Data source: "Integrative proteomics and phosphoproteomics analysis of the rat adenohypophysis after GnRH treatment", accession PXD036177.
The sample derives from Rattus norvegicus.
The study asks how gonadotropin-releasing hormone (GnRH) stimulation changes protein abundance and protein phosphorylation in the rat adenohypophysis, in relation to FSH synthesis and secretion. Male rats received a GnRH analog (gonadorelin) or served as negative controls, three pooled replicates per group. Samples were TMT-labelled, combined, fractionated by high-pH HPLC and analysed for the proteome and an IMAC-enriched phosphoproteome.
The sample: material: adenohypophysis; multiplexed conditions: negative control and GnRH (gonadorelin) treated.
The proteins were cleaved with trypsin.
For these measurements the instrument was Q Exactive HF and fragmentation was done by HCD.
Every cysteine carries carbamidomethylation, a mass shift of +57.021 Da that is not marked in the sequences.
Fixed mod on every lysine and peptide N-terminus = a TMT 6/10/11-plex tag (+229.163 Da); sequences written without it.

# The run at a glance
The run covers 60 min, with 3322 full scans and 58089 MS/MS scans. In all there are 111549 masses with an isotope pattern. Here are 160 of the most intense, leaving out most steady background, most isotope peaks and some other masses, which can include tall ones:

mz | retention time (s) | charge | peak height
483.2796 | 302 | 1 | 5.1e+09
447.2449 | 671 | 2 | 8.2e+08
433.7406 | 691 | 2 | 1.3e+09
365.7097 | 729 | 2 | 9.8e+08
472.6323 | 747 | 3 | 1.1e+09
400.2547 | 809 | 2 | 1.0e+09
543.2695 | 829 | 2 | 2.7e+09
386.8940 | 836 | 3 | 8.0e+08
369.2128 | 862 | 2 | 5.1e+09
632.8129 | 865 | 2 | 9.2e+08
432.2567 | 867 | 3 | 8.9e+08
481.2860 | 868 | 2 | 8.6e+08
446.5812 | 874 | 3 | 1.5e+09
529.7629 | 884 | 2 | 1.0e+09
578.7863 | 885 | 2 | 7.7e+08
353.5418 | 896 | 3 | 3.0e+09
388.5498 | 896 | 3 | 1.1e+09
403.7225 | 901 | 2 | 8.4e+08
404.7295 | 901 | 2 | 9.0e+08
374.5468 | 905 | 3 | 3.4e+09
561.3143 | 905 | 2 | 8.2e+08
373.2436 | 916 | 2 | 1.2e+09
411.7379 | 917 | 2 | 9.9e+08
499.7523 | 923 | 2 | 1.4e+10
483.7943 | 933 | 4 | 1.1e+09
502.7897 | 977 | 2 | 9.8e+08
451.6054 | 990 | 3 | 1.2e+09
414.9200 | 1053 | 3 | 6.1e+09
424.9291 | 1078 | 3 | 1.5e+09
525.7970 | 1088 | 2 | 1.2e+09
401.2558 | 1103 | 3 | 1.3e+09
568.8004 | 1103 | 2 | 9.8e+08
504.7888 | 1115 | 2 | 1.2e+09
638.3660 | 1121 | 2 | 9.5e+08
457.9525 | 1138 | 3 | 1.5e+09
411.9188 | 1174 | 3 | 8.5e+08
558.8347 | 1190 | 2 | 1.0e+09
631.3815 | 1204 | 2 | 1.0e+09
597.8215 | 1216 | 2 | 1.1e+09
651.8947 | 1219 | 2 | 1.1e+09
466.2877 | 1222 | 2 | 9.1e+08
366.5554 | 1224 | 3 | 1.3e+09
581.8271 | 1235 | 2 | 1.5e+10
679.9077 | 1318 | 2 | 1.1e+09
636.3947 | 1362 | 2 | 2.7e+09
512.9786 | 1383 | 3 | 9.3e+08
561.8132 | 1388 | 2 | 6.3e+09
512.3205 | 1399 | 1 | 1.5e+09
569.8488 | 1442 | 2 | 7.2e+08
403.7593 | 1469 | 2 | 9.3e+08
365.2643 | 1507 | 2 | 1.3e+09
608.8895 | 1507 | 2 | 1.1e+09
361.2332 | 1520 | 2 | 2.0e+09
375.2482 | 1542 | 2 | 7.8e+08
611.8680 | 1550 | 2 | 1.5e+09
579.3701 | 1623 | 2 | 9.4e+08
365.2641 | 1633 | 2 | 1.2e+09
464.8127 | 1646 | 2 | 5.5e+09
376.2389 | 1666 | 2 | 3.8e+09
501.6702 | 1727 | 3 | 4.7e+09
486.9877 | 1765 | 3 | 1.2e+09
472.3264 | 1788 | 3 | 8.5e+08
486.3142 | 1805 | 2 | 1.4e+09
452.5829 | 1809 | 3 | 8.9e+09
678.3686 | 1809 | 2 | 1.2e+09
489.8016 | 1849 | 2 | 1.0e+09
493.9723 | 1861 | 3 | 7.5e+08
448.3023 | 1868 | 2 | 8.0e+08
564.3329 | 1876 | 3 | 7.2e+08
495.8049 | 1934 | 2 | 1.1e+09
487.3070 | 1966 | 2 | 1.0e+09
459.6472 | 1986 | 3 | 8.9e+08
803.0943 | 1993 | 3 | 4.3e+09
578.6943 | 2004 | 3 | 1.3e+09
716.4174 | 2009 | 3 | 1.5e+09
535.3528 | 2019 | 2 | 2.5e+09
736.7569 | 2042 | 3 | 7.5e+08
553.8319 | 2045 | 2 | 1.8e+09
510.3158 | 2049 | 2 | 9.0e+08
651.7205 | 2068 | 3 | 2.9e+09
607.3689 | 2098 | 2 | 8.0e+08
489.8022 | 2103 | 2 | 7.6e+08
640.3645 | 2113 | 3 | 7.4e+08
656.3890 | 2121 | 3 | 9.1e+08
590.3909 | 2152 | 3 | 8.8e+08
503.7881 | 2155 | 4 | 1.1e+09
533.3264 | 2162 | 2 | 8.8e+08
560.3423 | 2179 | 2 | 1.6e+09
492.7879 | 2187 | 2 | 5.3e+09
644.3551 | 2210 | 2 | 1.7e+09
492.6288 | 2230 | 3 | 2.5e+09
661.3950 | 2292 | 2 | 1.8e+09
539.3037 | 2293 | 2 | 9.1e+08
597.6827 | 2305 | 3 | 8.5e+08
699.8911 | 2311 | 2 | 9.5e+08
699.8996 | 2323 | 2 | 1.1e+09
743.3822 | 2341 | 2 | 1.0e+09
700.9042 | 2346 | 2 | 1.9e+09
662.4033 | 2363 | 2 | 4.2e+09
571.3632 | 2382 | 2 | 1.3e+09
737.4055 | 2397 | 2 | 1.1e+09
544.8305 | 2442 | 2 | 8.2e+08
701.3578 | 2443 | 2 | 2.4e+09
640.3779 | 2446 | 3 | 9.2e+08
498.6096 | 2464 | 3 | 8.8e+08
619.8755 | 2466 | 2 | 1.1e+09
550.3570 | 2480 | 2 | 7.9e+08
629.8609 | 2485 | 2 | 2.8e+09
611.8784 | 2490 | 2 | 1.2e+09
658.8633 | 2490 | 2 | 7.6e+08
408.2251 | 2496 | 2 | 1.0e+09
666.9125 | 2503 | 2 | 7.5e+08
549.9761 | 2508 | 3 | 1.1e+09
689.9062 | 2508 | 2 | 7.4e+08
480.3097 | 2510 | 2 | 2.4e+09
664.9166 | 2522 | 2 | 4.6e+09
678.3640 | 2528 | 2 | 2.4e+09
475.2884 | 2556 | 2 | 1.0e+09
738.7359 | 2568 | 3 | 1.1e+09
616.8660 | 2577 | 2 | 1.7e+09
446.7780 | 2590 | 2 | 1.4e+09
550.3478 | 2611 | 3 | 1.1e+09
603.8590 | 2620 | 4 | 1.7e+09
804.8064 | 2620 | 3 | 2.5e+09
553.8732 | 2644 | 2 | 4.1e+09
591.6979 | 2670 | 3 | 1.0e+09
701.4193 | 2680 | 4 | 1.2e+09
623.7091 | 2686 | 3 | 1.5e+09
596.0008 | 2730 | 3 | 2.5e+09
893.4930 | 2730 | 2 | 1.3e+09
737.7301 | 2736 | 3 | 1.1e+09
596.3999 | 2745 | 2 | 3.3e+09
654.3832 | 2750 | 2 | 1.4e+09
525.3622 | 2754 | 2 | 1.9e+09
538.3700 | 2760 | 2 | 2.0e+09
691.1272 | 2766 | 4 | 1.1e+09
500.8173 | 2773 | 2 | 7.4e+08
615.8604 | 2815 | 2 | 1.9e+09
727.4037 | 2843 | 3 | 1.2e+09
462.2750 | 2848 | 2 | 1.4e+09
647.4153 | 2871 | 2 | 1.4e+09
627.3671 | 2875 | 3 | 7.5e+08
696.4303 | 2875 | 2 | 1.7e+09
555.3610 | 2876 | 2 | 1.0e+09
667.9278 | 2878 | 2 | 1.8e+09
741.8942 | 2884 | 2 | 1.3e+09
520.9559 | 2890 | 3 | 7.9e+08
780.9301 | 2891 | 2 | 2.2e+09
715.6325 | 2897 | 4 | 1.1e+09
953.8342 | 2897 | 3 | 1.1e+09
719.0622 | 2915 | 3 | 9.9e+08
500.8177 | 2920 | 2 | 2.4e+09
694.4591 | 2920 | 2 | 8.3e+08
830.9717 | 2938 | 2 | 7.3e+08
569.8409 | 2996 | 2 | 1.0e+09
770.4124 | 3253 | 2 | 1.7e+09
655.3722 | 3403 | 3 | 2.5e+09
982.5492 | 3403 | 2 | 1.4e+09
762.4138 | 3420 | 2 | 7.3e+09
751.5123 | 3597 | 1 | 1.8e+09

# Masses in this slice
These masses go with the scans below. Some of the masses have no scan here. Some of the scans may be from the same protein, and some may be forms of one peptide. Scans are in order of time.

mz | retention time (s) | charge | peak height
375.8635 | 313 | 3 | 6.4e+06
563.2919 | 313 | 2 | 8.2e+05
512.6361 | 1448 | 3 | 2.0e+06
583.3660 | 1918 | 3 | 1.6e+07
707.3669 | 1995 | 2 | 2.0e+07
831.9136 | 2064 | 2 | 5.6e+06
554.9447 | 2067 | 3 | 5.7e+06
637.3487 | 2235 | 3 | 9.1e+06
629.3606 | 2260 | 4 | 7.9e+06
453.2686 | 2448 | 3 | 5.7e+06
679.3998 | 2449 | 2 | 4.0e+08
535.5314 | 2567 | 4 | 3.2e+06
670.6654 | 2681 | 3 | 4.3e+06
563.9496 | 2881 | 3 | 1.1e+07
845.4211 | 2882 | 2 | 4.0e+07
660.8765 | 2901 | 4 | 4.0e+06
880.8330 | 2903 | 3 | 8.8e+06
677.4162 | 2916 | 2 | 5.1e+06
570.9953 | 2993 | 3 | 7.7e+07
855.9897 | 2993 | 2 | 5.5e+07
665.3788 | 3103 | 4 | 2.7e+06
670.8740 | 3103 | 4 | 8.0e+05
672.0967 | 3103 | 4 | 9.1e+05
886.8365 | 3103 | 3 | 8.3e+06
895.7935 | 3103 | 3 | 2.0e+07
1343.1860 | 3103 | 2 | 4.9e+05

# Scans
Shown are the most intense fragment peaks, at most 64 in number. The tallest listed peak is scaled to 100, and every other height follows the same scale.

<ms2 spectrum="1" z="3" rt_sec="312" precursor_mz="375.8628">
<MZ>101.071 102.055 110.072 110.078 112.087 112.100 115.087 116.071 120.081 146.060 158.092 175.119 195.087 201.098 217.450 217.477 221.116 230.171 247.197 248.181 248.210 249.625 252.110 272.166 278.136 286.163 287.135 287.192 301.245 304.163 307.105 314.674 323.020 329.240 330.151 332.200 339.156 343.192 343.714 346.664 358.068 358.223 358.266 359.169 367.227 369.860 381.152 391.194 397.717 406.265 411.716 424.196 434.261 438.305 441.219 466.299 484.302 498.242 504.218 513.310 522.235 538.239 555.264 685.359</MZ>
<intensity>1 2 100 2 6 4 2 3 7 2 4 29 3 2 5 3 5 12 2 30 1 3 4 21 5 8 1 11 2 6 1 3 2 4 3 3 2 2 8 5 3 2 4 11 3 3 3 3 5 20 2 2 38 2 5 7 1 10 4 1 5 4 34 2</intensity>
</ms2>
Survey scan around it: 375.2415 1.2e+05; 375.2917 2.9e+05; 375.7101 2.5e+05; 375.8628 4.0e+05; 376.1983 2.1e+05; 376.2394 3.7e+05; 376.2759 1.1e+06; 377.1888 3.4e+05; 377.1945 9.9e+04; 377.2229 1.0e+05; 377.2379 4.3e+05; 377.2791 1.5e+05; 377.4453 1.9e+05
Labelled peaks:
175.12	y1
304.16	y2
441.22	y3
221.12	y3^2
498.24	y4
249.63	y4^2
555.26	y5
278.14	y5^2
346.66	y6^2
287.19	b1
434.26	b2
286.16	b3^2
314.67	b4^2
685.36	b5
411.72	b6^2
158.09	y1-17
287.14	y2-17
424.20	y3-17
538.24	y5-17
406.27	a2
369.86	p-18^3
195.09	internal HG
252.11	internal HGG
381.15	internal GGHE
102.06	imm(E)
110.07	imm(H)
112.09	imm(R-17)
120.08	imm(F)
230.17	whole tag
Peptide: GFHGGHER - 0.99

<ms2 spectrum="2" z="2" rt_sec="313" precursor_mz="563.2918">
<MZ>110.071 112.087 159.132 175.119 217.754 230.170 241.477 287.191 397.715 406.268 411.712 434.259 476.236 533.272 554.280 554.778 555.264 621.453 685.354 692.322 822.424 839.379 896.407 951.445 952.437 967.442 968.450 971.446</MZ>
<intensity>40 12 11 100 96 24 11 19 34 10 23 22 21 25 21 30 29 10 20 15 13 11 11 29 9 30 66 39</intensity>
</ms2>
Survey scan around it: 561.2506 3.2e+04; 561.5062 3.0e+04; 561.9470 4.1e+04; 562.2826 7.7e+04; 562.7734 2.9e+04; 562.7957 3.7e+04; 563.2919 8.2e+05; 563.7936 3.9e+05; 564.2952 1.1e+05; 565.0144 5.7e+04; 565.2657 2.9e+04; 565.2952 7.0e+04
Same neutral mass as scan 1, at another charge and at about the same time. Recurring here: that scan's b1, b2, b5, b6^2, y1 and y5.
Labelled peaks:
175.12	y1
555.26	y5
692.32	y6
839.38	y7
287.19	b1
434.26	b2
685.35	b5
822.42	b6
411.71	b6^2
951.45	b7
476.24	b7^2
406.27	a2
554.28	p-18^2
554.78	p-17^2
110.07	imm(H)
112.09	imm(R-17)
230.17	whole tag
Peptide: GFHGGHER - 0.98

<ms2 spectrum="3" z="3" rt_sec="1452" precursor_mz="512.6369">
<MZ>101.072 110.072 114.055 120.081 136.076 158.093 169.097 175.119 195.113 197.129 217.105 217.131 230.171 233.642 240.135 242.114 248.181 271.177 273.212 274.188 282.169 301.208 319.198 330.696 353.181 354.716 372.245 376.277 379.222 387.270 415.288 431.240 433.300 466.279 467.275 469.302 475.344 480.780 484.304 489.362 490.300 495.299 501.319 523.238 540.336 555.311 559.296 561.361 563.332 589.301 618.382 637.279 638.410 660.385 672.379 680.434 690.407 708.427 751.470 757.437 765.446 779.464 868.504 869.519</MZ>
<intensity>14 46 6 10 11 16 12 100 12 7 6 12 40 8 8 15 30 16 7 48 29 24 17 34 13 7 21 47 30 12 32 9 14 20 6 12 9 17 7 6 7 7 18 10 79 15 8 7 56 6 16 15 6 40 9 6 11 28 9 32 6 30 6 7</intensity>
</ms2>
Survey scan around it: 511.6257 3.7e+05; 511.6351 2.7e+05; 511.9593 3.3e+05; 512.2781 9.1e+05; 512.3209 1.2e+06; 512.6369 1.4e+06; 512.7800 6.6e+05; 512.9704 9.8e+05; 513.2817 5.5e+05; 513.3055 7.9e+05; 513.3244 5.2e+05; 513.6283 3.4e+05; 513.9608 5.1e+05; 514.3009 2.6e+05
Labelled peaks:
175.12	y1
466.28	y4
233.64	y4^2
563.33	y5
282.17	y5^2
660.39	y6
330.70	y6^2
757.44	y7
379.22	y7^2
301.21	b1
469.30	b3
540.34	b4
708.43	b6
779.46	b7
158.09	y1-17
273.21	a1
680.43	a6
751.47	a7
169.10	internal PA
195.11	internal PP
240.14	internal PAA
230.17	whole tag
Peptide: APAAPAAPPPPPPR - 0.99

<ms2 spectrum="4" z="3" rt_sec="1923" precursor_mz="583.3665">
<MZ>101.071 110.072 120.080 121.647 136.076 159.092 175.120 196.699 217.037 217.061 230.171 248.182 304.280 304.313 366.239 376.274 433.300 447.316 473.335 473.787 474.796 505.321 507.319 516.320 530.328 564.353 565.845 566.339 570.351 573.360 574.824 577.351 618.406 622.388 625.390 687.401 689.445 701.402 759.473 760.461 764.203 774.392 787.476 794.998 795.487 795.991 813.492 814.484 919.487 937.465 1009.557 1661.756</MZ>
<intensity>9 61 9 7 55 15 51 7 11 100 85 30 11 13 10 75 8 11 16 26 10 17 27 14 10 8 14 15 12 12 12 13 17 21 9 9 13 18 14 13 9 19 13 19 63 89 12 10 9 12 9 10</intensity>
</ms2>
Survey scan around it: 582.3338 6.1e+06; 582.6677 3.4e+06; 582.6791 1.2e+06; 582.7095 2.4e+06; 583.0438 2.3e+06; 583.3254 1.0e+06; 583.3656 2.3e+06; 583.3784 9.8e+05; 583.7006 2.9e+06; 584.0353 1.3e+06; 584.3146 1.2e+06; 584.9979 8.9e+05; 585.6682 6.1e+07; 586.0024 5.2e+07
Labelled peaks:
376.27	y1
505.32	y2
618.41	y3
689.45	y4
473.79	b4^2
530.33	b5^2
565.85	b6^2
622.39	b7^2
230.17	whole tag
Peptide: TKEELALEK - 0.80 or something unlisted - 0.20

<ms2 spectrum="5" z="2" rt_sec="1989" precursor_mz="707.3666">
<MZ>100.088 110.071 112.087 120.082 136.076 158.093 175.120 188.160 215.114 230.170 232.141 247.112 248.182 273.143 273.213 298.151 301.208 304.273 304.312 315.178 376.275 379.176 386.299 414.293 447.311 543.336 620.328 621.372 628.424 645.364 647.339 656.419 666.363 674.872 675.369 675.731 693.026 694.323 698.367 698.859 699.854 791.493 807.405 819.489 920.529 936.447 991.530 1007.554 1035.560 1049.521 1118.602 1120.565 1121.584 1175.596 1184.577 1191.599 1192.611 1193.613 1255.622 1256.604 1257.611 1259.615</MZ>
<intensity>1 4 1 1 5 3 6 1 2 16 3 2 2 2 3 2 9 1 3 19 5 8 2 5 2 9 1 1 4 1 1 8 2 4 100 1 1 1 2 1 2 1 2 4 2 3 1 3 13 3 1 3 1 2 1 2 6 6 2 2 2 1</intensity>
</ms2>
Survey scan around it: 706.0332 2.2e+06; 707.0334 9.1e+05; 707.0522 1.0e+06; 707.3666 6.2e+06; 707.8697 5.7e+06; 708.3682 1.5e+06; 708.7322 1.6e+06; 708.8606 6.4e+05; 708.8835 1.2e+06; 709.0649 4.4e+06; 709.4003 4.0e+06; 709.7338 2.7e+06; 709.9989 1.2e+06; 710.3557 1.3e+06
Labelled peaks:
175.12	y1
232.14	y2
379.18	y3
301.21	b1
414.29	b2
543.34	b3
656.42	b4
819.49	b5
920.53	b6
1035.56	b7
158.09	y1-17
215.11	y2-17
315.18	y3-64
807.41	y7-64
936.45	y8-64
1118.60	b8-64
273.21	a1
386.30	a2
628.42	a4
791.49	a5
675.37	p-64^2
698.37	p-18^2
698.86	p-17^2
112.09	imm(R-17)
136.08	imm(Y)
230.17	whole tag
Peptide: AIEIYTDM(ox)GR - 0.99

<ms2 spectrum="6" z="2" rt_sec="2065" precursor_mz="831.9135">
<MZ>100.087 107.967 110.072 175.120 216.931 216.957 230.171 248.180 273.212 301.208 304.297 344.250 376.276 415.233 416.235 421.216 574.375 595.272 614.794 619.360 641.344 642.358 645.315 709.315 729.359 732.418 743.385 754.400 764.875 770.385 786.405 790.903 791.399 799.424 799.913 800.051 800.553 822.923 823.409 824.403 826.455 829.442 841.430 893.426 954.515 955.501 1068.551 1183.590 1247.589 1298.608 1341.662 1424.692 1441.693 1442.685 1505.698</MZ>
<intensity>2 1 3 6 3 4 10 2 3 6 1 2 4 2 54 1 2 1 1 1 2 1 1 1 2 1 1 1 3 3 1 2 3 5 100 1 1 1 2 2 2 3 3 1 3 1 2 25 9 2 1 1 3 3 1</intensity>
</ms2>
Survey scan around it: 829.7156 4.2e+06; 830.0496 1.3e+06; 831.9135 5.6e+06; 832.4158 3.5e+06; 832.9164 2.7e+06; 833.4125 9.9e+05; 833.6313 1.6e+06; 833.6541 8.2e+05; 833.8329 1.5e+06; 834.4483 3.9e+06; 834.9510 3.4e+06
Labelled peaks:
175.12	y1
595.27	y4
709.32	y5
893.43	y7
1247.59	y10
301.21	b1
416.24	b2
641.34	b4
770.39	b5
841.43	b6
954.52	b7
1068.55	b8
1341.66	b10
645.32	y5-64
829.44	y7-64
1183.59	y10-64
824.40	b6-17
273.21	a1
799.91	p-64^2
823.41	p-17^2
230.17	whole tag
Peptide: ADPQEAINCLM(ox)R - 0.99

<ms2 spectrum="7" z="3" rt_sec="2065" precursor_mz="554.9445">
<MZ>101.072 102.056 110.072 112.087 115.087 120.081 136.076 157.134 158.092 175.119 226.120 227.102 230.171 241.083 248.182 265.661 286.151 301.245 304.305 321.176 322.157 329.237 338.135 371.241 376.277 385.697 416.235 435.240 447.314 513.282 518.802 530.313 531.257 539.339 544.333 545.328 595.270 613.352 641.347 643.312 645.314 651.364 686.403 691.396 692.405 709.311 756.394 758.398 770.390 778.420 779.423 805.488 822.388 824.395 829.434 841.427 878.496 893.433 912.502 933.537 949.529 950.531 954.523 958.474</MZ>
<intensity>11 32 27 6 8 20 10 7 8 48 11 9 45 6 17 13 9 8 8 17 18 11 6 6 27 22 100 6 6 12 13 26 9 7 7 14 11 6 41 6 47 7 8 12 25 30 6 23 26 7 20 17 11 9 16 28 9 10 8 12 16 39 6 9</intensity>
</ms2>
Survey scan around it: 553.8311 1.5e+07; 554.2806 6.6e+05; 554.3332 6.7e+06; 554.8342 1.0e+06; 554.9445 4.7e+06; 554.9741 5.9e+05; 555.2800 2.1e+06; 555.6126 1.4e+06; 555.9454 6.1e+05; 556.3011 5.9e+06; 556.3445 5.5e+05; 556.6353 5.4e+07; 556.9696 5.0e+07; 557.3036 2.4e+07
The same neutral mass as scan 6, in a different charge state and at about the same time. Shared peaks include that scan's b2, b4, b5, b6, y1, y4, y5 and y7.
Labelled peaks:
175.12	y1
322.16	y2
435.24	y3
595.27	y4
709.31	y5
893.43	y7
416.24	b2
641.35	b4
770.39	b5
841.43	b6
158.09	y1-17
371.24	y3-64
645.31	y5-64
758.40	y6-64
829.43	y7-64
958.47	y8-64
824.40	b6-17
613.35	a4
101.07	imm(Q)
102.06	imm(E)
112.09	imm(R-17)
230.17	whole tag
Peptide: ADPQEAINCLM(ox)R - 0.99

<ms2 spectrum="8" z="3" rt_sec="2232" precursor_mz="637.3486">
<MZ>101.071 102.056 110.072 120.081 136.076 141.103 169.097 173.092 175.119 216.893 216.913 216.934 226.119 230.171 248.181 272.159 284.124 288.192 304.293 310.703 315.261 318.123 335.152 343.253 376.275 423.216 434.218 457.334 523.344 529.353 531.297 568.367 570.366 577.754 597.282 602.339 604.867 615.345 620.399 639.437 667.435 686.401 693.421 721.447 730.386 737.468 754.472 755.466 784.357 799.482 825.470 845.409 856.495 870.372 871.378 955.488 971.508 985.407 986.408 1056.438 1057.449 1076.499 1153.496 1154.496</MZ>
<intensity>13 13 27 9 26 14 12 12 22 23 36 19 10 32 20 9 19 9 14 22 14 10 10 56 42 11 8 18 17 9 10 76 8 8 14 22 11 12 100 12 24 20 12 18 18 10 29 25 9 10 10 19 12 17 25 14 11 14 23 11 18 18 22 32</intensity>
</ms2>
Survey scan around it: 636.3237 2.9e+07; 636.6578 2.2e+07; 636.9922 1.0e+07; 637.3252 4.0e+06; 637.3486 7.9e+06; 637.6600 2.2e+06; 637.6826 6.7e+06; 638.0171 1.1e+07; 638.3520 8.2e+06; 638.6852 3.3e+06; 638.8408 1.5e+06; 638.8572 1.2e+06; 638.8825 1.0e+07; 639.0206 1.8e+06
Labelled peaks:
376.28	y1
523.34	y2
620.40	y3
310.70	y3^2
721.45	y4
531.30	b3
602.34	b4
730.39	b5
845.41	b6
1076.50	b9
272.16	internal GLT
101.07	imm(Q)
102.06	imm(E)
120.08	imm(F)
230.17	whole tag
Peptide: AETAQDSSGLTPFK - 0.99
Likely co-fragmented peptide: LPQVSPADSGEYVCR, 3+, precursor 636.32. Ions: y1 175.12, y2 335.15, y3 434.22, b3 568.37, y4 597.28, b4 667.44, y7 870.37, y8 985.41, y9 1056.44, y10 1153.50

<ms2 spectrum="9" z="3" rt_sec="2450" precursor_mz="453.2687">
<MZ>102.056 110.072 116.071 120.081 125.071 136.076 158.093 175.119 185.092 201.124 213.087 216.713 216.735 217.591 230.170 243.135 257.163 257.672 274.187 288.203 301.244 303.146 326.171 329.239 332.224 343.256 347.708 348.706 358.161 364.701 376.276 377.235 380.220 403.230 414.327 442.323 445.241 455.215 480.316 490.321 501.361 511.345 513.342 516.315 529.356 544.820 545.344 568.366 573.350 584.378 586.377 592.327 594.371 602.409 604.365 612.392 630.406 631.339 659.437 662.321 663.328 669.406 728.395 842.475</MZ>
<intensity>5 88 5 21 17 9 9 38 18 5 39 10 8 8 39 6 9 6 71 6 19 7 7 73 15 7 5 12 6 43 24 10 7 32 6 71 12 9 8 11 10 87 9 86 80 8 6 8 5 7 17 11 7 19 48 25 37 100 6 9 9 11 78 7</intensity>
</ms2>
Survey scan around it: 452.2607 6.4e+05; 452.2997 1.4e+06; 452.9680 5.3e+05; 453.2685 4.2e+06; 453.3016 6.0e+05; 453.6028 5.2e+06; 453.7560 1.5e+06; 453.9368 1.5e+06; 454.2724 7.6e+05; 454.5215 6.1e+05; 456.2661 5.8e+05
Labelled peaks:
175.12	y1
274.19	y2
403.23	y3
516.32	y4
631.34	y5
728.40	y6
364.70	y6^2
329.24	b1
442.32	b2
529.36	b3
630.41	b4
842.48	b6
158.09	y1-17
257.16	y2-17
511.35	b3-18
612.39	b4-18
301.24	a1
414.33	a2
501.36	a3
602.41	a4
185.09	internal PD-28
201.12	internal LS
213.09	internal PD
243.14	internal LE
326.17	internal PDL
358.16	internal DLE
455.22	internal PDLE
102.06	imm(E)
230.17	whole tag
Peptide: VLSTPDLEVR - 0.99

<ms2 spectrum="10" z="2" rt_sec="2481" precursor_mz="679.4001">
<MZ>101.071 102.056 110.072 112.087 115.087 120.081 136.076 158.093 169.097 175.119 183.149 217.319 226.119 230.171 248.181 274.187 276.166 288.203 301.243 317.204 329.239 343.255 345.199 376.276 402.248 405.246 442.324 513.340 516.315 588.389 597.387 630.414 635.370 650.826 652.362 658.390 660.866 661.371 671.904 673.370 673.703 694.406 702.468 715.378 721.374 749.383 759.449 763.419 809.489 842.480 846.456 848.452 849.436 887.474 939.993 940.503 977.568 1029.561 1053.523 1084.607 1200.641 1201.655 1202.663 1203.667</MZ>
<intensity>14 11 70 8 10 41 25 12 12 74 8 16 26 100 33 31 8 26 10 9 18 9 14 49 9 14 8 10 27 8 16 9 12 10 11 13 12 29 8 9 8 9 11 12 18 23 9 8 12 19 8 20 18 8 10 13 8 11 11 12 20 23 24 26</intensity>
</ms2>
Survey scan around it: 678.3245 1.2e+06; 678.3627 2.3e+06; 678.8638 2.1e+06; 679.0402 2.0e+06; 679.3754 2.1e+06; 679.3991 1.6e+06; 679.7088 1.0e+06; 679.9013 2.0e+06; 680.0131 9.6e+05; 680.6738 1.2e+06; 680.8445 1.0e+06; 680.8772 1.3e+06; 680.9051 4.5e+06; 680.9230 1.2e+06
Same neutral mass as scan 9, at another charge. The peaks in common include scan 9's b1, b2, b6, y1, y2 and y4.
Labelled peaks:
175.12	y1
274.19	y2
516.32	y4
1029.56	y9
329.24	b1
442.32	b2
842.48	b6
1084.61	b8
158.09	y1-17
301.24	a1
102.06	imm(E)
112.09	imm(R-17)
230.17	whole tag
Peptide: VLSTPDLEVR - 0.99

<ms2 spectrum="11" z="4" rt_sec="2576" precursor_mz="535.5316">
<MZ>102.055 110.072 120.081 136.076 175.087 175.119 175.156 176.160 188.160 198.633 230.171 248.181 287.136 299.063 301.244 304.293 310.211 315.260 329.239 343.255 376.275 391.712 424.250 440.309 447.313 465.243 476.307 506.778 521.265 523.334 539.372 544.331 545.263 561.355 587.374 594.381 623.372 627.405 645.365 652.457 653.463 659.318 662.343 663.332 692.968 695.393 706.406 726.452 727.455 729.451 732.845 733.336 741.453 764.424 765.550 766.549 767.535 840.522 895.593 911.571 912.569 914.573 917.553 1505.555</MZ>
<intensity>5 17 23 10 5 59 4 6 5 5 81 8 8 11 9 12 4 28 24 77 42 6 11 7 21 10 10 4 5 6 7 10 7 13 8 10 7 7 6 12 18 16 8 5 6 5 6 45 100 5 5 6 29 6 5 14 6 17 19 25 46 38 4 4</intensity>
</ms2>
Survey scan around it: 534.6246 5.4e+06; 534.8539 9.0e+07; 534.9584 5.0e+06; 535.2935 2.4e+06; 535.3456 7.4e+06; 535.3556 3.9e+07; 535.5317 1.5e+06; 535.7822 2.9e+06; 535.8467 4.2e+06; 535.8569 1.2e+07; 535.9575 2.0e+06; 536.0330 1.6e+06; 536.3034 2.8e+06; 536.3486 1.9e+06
Labelled peaks:
376.28	y1
447.31	y2
561.36	y3
645.37	b4
391.71	b5^2
465.24	b6^2
545.26	b7^2
659.32	b9^2
732.85	b10^2
544.33	y3-17
110.07	imm(H)
120.08	imm(F)
230.17	whole tag
Peptide: AALCHFCIDM(ox)LNAK selected as M+1 - 0.99

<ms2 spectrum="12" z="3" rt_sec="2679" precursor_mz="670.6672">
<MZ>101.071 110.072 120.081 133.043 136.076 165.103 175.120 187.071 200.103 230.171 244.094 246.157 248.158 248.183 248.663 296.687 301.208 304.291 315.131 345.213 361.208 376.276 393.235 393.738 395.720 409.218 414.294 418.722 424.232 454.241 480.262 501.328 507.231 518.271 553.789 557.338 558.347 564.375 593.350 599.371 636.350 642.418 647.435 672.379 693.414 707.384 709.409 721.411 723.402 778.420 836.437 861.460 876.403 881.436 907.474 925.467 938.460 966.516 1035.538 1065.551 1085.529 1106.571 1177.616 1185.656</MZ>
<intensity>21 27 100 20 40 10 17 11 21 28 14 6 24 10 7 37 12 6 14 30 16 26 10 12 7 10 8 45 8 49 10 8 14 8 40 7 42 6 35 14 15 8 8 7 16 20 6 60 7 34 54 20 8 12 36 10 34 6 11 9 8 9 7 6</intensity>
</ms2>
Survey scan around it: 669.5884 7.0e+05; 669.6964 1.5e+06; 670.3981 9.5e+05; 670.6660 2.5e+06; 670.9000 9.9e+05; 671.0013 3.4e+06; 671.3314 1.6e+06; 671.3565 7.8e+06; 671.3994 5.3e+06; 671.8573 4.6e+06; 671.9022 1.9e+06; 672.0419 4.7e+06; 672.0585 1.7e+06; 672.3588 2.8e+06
Labelled peaks:
175.12	y1
246.16	y2
409.22	y3
636.35	y5
707.38	y6
778.42	y7
925.47	y8
301.21	b1
414.29	b2
501.33	b3
558.35	b4
721.41	b5
881.44	b6
938.46	b7
1085.53	b8
861.46	y8-64
1065.55	y10-64
693.41	a5
120.08	imm(F)
133.04	imm(C(cam))
136.08	imm(Y)
230.17	whole tag
Peptide: ALSGYCGFM(ox)AANLYAR - 0.99

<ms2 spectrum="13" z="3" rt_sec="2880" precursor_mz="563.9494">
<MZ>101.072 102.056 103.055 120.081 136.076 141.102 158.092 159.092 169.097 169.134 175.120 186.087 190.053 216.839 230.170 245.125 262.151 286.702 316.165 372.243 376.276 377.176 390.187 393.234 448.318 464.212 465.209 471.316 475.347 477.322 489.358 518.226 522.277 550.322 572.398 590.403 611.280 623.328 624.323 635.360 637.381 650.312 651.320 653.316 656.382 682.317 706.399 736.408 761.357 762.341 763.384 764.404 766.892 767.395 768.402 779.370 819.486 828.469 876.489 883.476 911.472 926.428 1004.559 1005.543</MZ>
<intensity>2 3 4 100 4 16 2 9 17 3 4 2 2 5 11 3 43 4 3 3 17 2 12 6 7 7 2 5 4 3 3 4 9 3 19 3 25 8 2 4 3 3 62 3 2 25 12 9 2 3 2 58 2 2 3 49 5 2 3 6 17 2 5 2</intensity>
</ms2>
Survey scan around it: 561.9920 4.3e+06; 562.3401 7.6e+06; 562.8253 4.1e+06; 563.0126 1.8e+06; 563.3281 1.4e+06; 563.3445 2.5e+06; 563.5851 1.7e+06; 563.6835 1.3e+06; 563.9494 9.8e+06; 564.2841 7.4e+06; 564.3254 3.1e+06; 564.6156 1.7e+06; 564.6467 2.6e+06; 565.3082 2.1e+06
Labelled peaks:
175.12	y1
262.15	y2
377.18	y3
464.21	y4
611.28	y5
682.32	y6
779.37	y7
390.19	y7^2
393.23	b1
522.28	b2
651.32	b3
764.40	b4
911.47	b5
158.09	y1-17
245.13	y2-17
761.36	y7-18
762.34	y7-17
623.33	a3
736.41	a4
883.48	a5
141.10	internal PA-28
169.10	internal PA
316.17	internal FPA
518.23	internal PAFSD
102.06	imm(E)
120.08	imm(F)
136.08	imm(Y)
230.17	whole tag
Peptide: YEELFPAFSDSR - 0.99

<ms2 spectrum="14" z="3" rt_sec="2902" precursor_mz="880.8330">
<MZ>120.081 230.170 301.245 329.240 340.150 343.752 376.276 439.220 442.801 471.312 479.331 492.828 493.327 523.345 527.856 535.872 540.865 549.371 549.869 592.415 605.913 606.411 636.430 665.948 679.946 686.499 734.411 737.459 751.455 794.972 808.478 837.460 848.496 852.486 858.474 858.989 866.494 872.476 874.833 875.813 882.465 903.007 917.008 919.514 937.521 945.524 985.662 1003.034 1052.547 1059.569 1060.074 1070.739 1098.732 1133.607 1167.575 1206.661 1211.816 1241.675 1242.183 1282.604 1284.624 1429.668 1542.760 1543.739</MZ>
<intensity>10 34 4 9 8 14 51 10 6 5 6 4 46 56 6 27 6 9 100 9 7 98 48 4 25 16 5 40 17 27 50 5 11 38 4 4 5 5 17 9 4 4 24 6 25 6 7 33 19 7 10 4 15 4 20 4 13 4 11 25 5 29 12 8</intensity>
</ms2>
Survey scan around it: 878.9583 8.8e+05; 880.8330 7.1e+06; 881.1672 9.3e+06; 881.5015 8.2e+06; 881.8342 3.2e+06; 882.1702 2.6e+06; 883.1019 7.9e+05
Labelled peaks:
376.28	y1
523.35	y2
636.43	y3
751.46	y4
808.48	y5
937.52	y6
1052.55	y7
1167.58	y8
1282.60	y9
1429.67	y10
1542.76	y11
329.24	b1
686.50	b2
343.75	b2^2
442.80	b4^2
493.33	b5^2
1098.73	b6
549.87	b6^2
1211.82	b7
606.41	b7^2
679.95	b8^2
737.46	b9^2
794.97	b10^2
852.49	b11^2
917.01	b12^2
945.52	b13^2
1003.03	b14^2
1059.57	b15^2
919.51	y6-18
540.87	b6-18^2
301.25	a1
1070.74	a6
874.83	p-18^3
120.08	imm(F)
230.17	whole tag
1060.07	b15^2 iso1
Peptide: VKPTTIIFDDDEGDLFK - 0.99

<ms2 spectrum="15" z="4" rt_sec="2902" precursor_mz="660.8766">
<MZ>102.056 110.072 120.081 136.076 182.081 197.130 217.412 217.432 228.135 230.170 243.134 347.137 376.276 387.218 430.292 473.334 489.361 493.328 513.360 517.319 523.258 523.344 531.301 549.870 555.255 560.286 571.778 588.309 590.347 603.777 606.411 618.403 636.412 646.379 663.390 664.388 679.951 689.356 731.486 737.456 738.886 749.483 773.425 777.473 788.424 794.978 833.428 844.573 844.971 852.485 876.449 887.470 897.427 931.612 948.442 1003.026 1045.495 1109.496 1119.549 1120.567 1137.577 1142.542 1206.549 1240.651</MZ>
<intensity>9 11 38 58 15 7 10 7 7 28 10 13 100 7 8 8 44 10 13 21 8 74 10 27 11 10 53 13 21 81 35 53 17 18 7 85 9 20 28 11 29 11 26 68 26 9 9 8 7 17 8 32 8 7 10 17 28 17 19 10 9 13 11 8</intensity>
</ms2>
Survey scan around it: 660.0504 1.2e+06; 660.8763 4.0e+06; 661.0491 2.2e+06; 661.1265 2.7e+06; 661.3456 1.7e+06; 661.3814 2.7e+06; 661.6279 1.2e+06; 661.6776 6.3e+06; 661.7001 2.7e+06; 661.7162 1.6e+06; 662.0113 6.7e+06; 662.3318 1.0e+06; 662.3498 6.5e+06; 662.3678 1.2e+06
The same neutral mass as scan 14, at another charge and at about the same time. Recurring here: that scan's b7^2, b8^2, b9^2, b10^2, b11^2, b14^2, y1 and y2.
Labelled peaks:
376.28	y1
523.34	y2
493.33	b5^2
549.87	b6^2
606.41	b7^2
679.95	b8^2
737.46	b9^2
794.98	b10^2
852.49	b11^2
1003.03	b14^2
102.06	imm(E)
120.08	imm(F)
230.17	whole tag
Peptide: VKPTTIIFDDDEGDLFK - 0.99

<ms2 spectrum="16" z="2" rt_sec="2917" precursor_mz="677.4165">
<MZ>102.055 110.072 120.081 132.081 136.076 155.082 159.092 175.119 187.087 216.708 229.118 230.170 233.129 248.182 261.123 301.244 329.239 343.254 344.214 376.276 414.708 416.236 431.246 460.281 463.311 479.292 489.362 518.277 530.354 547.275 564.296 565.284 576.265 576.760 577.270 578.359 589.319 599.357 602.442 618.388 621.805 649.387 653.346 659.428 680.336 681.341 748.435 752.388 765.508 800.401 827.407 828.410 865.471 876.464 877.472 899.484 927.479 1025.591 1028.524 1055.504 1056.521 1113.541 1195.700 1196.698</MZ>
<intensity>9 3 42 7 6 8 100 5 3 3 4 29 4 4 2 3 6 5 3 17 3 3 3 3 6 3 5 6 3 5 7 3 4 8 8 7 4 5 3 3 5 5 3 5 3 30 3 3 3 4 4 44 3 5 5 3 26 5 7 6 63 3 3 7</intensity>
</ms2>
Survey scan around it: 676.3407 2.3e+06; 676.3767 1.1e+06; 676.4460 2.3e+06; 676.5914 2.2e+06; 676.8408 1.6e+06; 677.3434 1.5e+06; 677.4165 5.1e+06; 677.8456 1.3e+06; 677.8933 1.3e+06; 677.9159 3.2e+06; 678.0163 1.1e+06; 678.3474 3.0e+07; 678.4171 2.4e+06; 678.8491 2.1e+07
Labelled peaks:
376.28	y1
489.36	y2
602.44	y3
765.51	y4
1025.59	y6
329.24	b1
460.28	b2
589.32	b3
752.39	b4
865.47	b5
301.24	a1
102.06	imm(E)
136.08	imm(Y)
230.17	whole tag
Peptide: VMEYLLK - 0.90

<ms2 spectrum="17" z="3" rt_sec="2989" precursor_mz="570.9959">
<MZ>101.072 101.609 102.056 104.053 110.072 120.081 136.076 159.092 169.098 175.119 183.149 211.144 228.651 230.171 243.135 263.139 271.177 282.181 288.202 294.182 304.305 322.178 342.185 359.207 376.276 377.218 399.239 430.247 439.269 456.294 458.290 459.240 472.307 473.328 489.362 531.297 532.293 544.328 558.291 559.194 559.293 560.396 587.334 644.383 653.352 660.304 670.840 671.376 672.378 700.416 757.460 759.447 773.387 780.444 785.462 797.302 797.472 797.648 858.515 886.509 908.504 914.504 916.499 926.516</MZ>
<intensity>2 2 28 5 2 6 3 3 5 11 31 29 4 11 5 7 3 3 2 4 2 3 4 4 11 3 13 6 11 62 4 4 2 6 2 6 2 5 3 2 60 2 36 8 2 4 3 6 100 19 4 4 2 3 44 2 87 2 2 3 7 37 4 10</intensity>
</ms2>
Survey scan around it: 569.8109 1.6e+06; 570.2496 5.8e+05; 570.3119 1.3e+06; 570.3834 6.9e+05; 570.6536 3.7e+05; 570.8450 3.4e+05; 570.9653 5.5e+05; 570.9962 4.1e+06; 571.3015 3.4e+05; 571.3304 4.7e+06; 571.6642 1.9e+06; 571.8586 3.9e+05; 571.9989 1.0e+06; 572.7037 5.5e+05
Labelled peaks:
175.12	y1
288.20	y2
456.29	y4
228.65	y4^2
587.33	y5
700.42	y6
797.47	y7
399.24	y7^2
926.52	y8
430.25	b2
559.29	b3
672.38	b4
785.46	b5
914.50	b6
271.18	y2-17
439.27	y4-17
780.44	y7-17
908.50	y8-18
531.30	a3
644.38	a4
886.51	a6
169.10	internal PA
183.15	internal PL-28
211.14	internal PL
243.14	internal EL
282.18	internal PAI
342.19	internal PLM
102.06	imm(E)
104.05	imm(M)
230.17	whole tag
Peptide: EAELLEPLMPAIR - 0.99

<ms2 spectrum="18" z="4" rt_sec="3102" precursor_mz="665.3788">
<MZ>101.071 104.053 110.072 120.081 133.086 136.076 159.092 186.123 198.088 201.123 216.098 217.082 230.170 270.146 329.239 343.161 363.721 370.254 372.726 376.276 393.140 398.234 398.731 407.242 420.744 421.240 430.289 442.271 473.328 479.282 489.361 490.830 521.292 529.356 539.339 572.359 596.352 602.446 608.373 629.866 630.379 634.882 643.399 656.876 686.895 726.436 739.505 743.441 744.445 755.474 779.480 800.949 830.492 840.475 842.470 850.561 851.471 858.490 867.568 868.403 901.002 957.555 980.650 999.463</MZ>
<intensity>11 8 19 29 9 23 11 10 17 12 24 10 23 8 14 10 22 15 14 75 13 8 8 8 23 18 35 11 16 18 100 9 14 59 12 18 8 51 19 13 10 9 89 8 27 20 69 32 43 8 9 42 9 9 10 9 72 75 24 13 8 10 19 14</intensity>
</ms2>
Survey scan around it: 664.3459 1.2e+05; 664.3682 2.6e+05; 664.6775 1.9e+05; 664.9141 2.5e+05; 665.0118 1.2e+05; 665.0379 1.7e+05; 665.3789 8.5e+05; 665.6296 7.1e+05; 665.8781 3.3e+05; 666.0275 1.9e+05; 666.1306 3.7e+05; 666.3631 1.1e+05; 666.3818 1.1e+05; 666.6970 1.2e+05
Labelled peaks:
376.28	y1
489.36	y2
602.45	y3
739.51	y4
370.25	y4^2
867.57	y5
980.65	y6
490.83	y6^2
572.36	y7^2
629.87	y8^2
686.90	y9^2
743.44	y10^2
800.95	y11^2
851.47	y12^2
901.00	y13^2
329.24	b1
430.29	b2
529.36	b3
643.40	b4
744.45	b5
858.49	b6
957.56	b7
842.47	y12-18^2
726.44	b5-18
840.48	b6-18
830.49	a6
198.09	internal NT-18
201.12	internal TV
216.10	internal NT
217.08	internal TD
343.16	internal DLN
393.14	internal NDY
101.07	imm(Q)
110.07	imm(H)
136.08	imm(Y)
230.17	whole tag
Peptide: VTVNTNVTDLNDYLQHILK - 0.99

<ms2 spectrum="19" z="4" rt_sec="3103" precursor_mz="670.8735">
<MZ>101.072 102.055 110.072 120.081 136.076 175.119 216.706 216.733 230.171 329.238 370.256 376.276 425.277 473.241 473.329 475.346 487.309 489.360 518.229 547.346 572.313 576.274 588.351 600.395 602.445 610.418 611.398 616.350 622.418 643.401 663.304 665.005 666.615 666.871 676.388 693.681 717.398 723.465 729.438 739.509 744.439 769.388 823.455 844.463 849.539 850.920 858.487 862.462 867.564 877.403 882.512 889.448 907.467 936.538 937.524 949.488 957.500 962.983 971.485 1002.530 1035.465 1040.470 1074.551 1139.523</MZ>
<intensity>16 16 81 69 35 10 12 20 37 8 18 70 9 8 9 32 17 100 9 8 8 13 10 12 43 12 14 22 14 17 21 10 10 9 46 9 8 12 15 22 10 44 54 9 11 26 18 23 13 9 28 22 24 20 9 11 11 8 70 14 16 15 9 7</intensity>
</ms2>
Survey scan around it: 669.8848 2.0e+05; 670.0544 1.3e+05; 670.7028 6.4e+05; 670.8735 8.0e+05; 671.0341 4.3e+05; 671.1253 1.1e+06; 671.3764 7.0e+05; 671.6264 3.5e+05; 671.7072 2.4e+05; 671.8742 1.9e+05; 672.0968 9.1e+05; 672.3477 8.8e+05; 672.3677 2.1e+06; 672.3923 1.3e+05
Relative to scan 18, this peptide measures about 21.98 Da heavier. Recurring here: that scan's b5, b6, y1, y2, y3, y4, y4^2 and y5. Shifted by that mass, divided by the ion's charge: scan 18's y12^2 to 862.46.
Labelled peaks:
376.28	y1
489.36	y2
602.45	y3
739.51	y4
370.26	y4^2
867.56	y5
862.46	y12^2
329.24	b1
643.40	b4
744.44	b5
858.49	b6
666.62	p-17^4
101.07	imm(Q)
110.07	imm(H)
136.08	imm(Y)
230.17	whole tag
666.87	p-17^4 iso1
Peptide: VTVNTNVTDLNDYLQHILK and a sodium ion in place of a proton (+21.982 Da), position not fixed by the fragments - 0.90

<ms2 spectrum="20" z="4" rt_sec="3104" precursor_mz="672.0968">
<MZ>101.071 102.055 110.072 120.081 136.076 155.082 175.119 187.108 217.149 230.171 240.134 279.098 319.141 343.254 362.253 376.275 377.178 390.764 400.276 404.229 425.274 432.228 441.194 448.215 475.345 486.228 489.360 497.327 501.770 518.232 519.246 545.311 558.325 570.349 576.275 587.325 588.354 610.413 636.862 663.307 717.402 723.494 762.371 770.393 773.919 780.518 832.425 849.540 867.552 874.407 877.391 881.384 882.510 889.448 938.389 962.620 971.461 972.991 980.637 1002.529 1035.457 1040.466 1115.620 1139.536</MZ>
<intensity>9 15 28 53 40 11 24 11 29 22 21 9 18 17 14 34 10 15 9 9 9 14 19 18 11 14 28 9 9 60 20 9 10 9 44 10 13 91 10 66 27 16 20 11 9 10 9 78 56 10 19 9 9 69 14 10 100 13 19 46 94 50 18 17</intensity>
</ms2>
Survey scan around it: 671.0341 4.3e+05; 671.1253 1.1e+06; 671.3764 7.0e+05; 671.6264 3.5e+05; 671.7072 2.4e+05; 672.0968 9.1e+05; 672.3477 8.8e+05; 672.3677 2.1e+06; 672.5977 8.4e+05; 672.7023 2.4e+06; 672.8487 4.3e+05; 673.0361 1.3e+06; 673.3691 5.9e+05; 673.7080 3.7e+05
Labelled peaks:
175.12	y1
377.18	y3
448.22	y4
576.28	y6
663.31	y7
762.37	y8
1040.47	y10
1139.54	y11
400.28	b2
588.35	b4
717.40	b5
832.43	b6
889.45	b7
1002.53	b8
1115.62	b9
570.35	b4-18
319.14	internal FGN
102.06	imm(E)
120.08	imm(F)
136.08	imm(Y)
230.17	whole tag
Peptide: VASTEN(deam)GIIFGNIVYDVSGAASDR - 0.99

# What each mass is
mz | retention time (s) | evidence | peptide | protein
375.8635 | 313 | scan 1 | GFHGGHER | Larp6
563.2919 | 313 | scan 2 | GFHGGHER | Larp6
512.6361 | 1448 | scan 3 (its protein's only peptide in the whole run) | APAAPAAPPPPPPR | Maneal (rests on one peptide)
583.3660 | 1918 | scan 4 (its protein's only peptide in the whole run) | TKEELALEK (uncertain) | Brd2, if the peptide is right (rests on one peptide)
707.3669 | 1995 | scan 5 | AIEIYTDM(ox)GR | Napa
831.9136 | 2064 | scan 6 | ADPQEAINCLM(ox)R | Napa
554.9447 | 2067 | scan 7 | ADPQEAINCLM(ox)R | Napa
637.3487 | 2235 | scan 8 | AETAQDSSGLTPFK | Washc2
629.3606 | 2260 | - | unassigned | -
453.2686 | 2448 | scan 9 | VLSTPDLEVR | Copb1
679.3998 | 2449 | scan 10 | VLSTPDLEVR | Copb1
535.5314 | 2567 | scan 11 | AALCHFCIDM(ox)LNAK selected as M+1 | Napa
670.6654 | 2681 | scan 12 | ALSGYCGFM(ox)AANLYAR | Copb1
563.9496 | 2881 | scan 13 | YEELFPAFSDSR | Napa
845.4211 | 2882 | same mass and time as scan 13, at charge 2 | YEELFPAFSDSR | Napa
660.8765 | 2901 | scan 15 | VKPTTIIFDDDEGDLFK | Washc2
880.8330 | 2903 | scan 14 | VKPTTIIFDDDEGDLFK | Washc2
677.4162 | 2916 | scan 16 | VMEYLLK | Larp6
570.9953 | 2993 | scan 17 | EAELLEPLMPAIR | Copb1
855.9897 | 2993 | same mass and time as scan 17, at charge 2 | EAELLEPLMPAIR | Copb1
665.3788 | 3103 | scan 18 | VTVNTNVTDLNDYLQHILK | Copb1
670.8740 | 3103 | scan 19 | VTVNTNVTDLNDYLQHILK with a sodium ion in place of a proton (+21.982 Da); the site is not settled | Copb1
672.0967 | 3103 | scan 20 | VASTEN(deam)GIIFGNIVYDVSGAASDR | Copb1
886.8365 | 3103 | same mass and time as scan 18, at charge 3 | VTVNTNVTDLNDYLQHILK | Copb1
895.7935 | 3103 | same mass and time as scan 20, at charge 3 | VASTEN(deam)GIIFGNIVYDVSGAASDR | Copb1
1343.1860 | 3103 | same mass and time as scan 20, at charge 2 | VASTEN(deam)GIIFGNIVYDVSGAASDR | Copb1

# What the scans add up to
- Scans 1, 2 and 16: 2 peptides of La ribonucleoprotein domain family, member 6 (Predicted) (Larp6, A6J549). These scans cover residues 213-219 and 480-487 of its 492 residues.
- Scans 5, 6, 7, 11 and 13: 4 peptides of Alpha-soluble NSF attachment protein (Napa, P54921). These scans cover residues 95-116, 209-222 and 228-239 of its 295 residues.
- Scans 8, 14 and 15: 2 peptides of WASH complex subunit 2 (Washc2, Q80X08). These scans cover residues 468-484 and 921-934 of its 1328 residues.
- Scans 9, 10, 12, 17, 18, 19 and 20: 5 peptides of Coatomer subunit beta (Copb1, P23514). These scans cover residues 129-141, 328-337, 791-814, 853-871 and 883-898 of its 953 residues.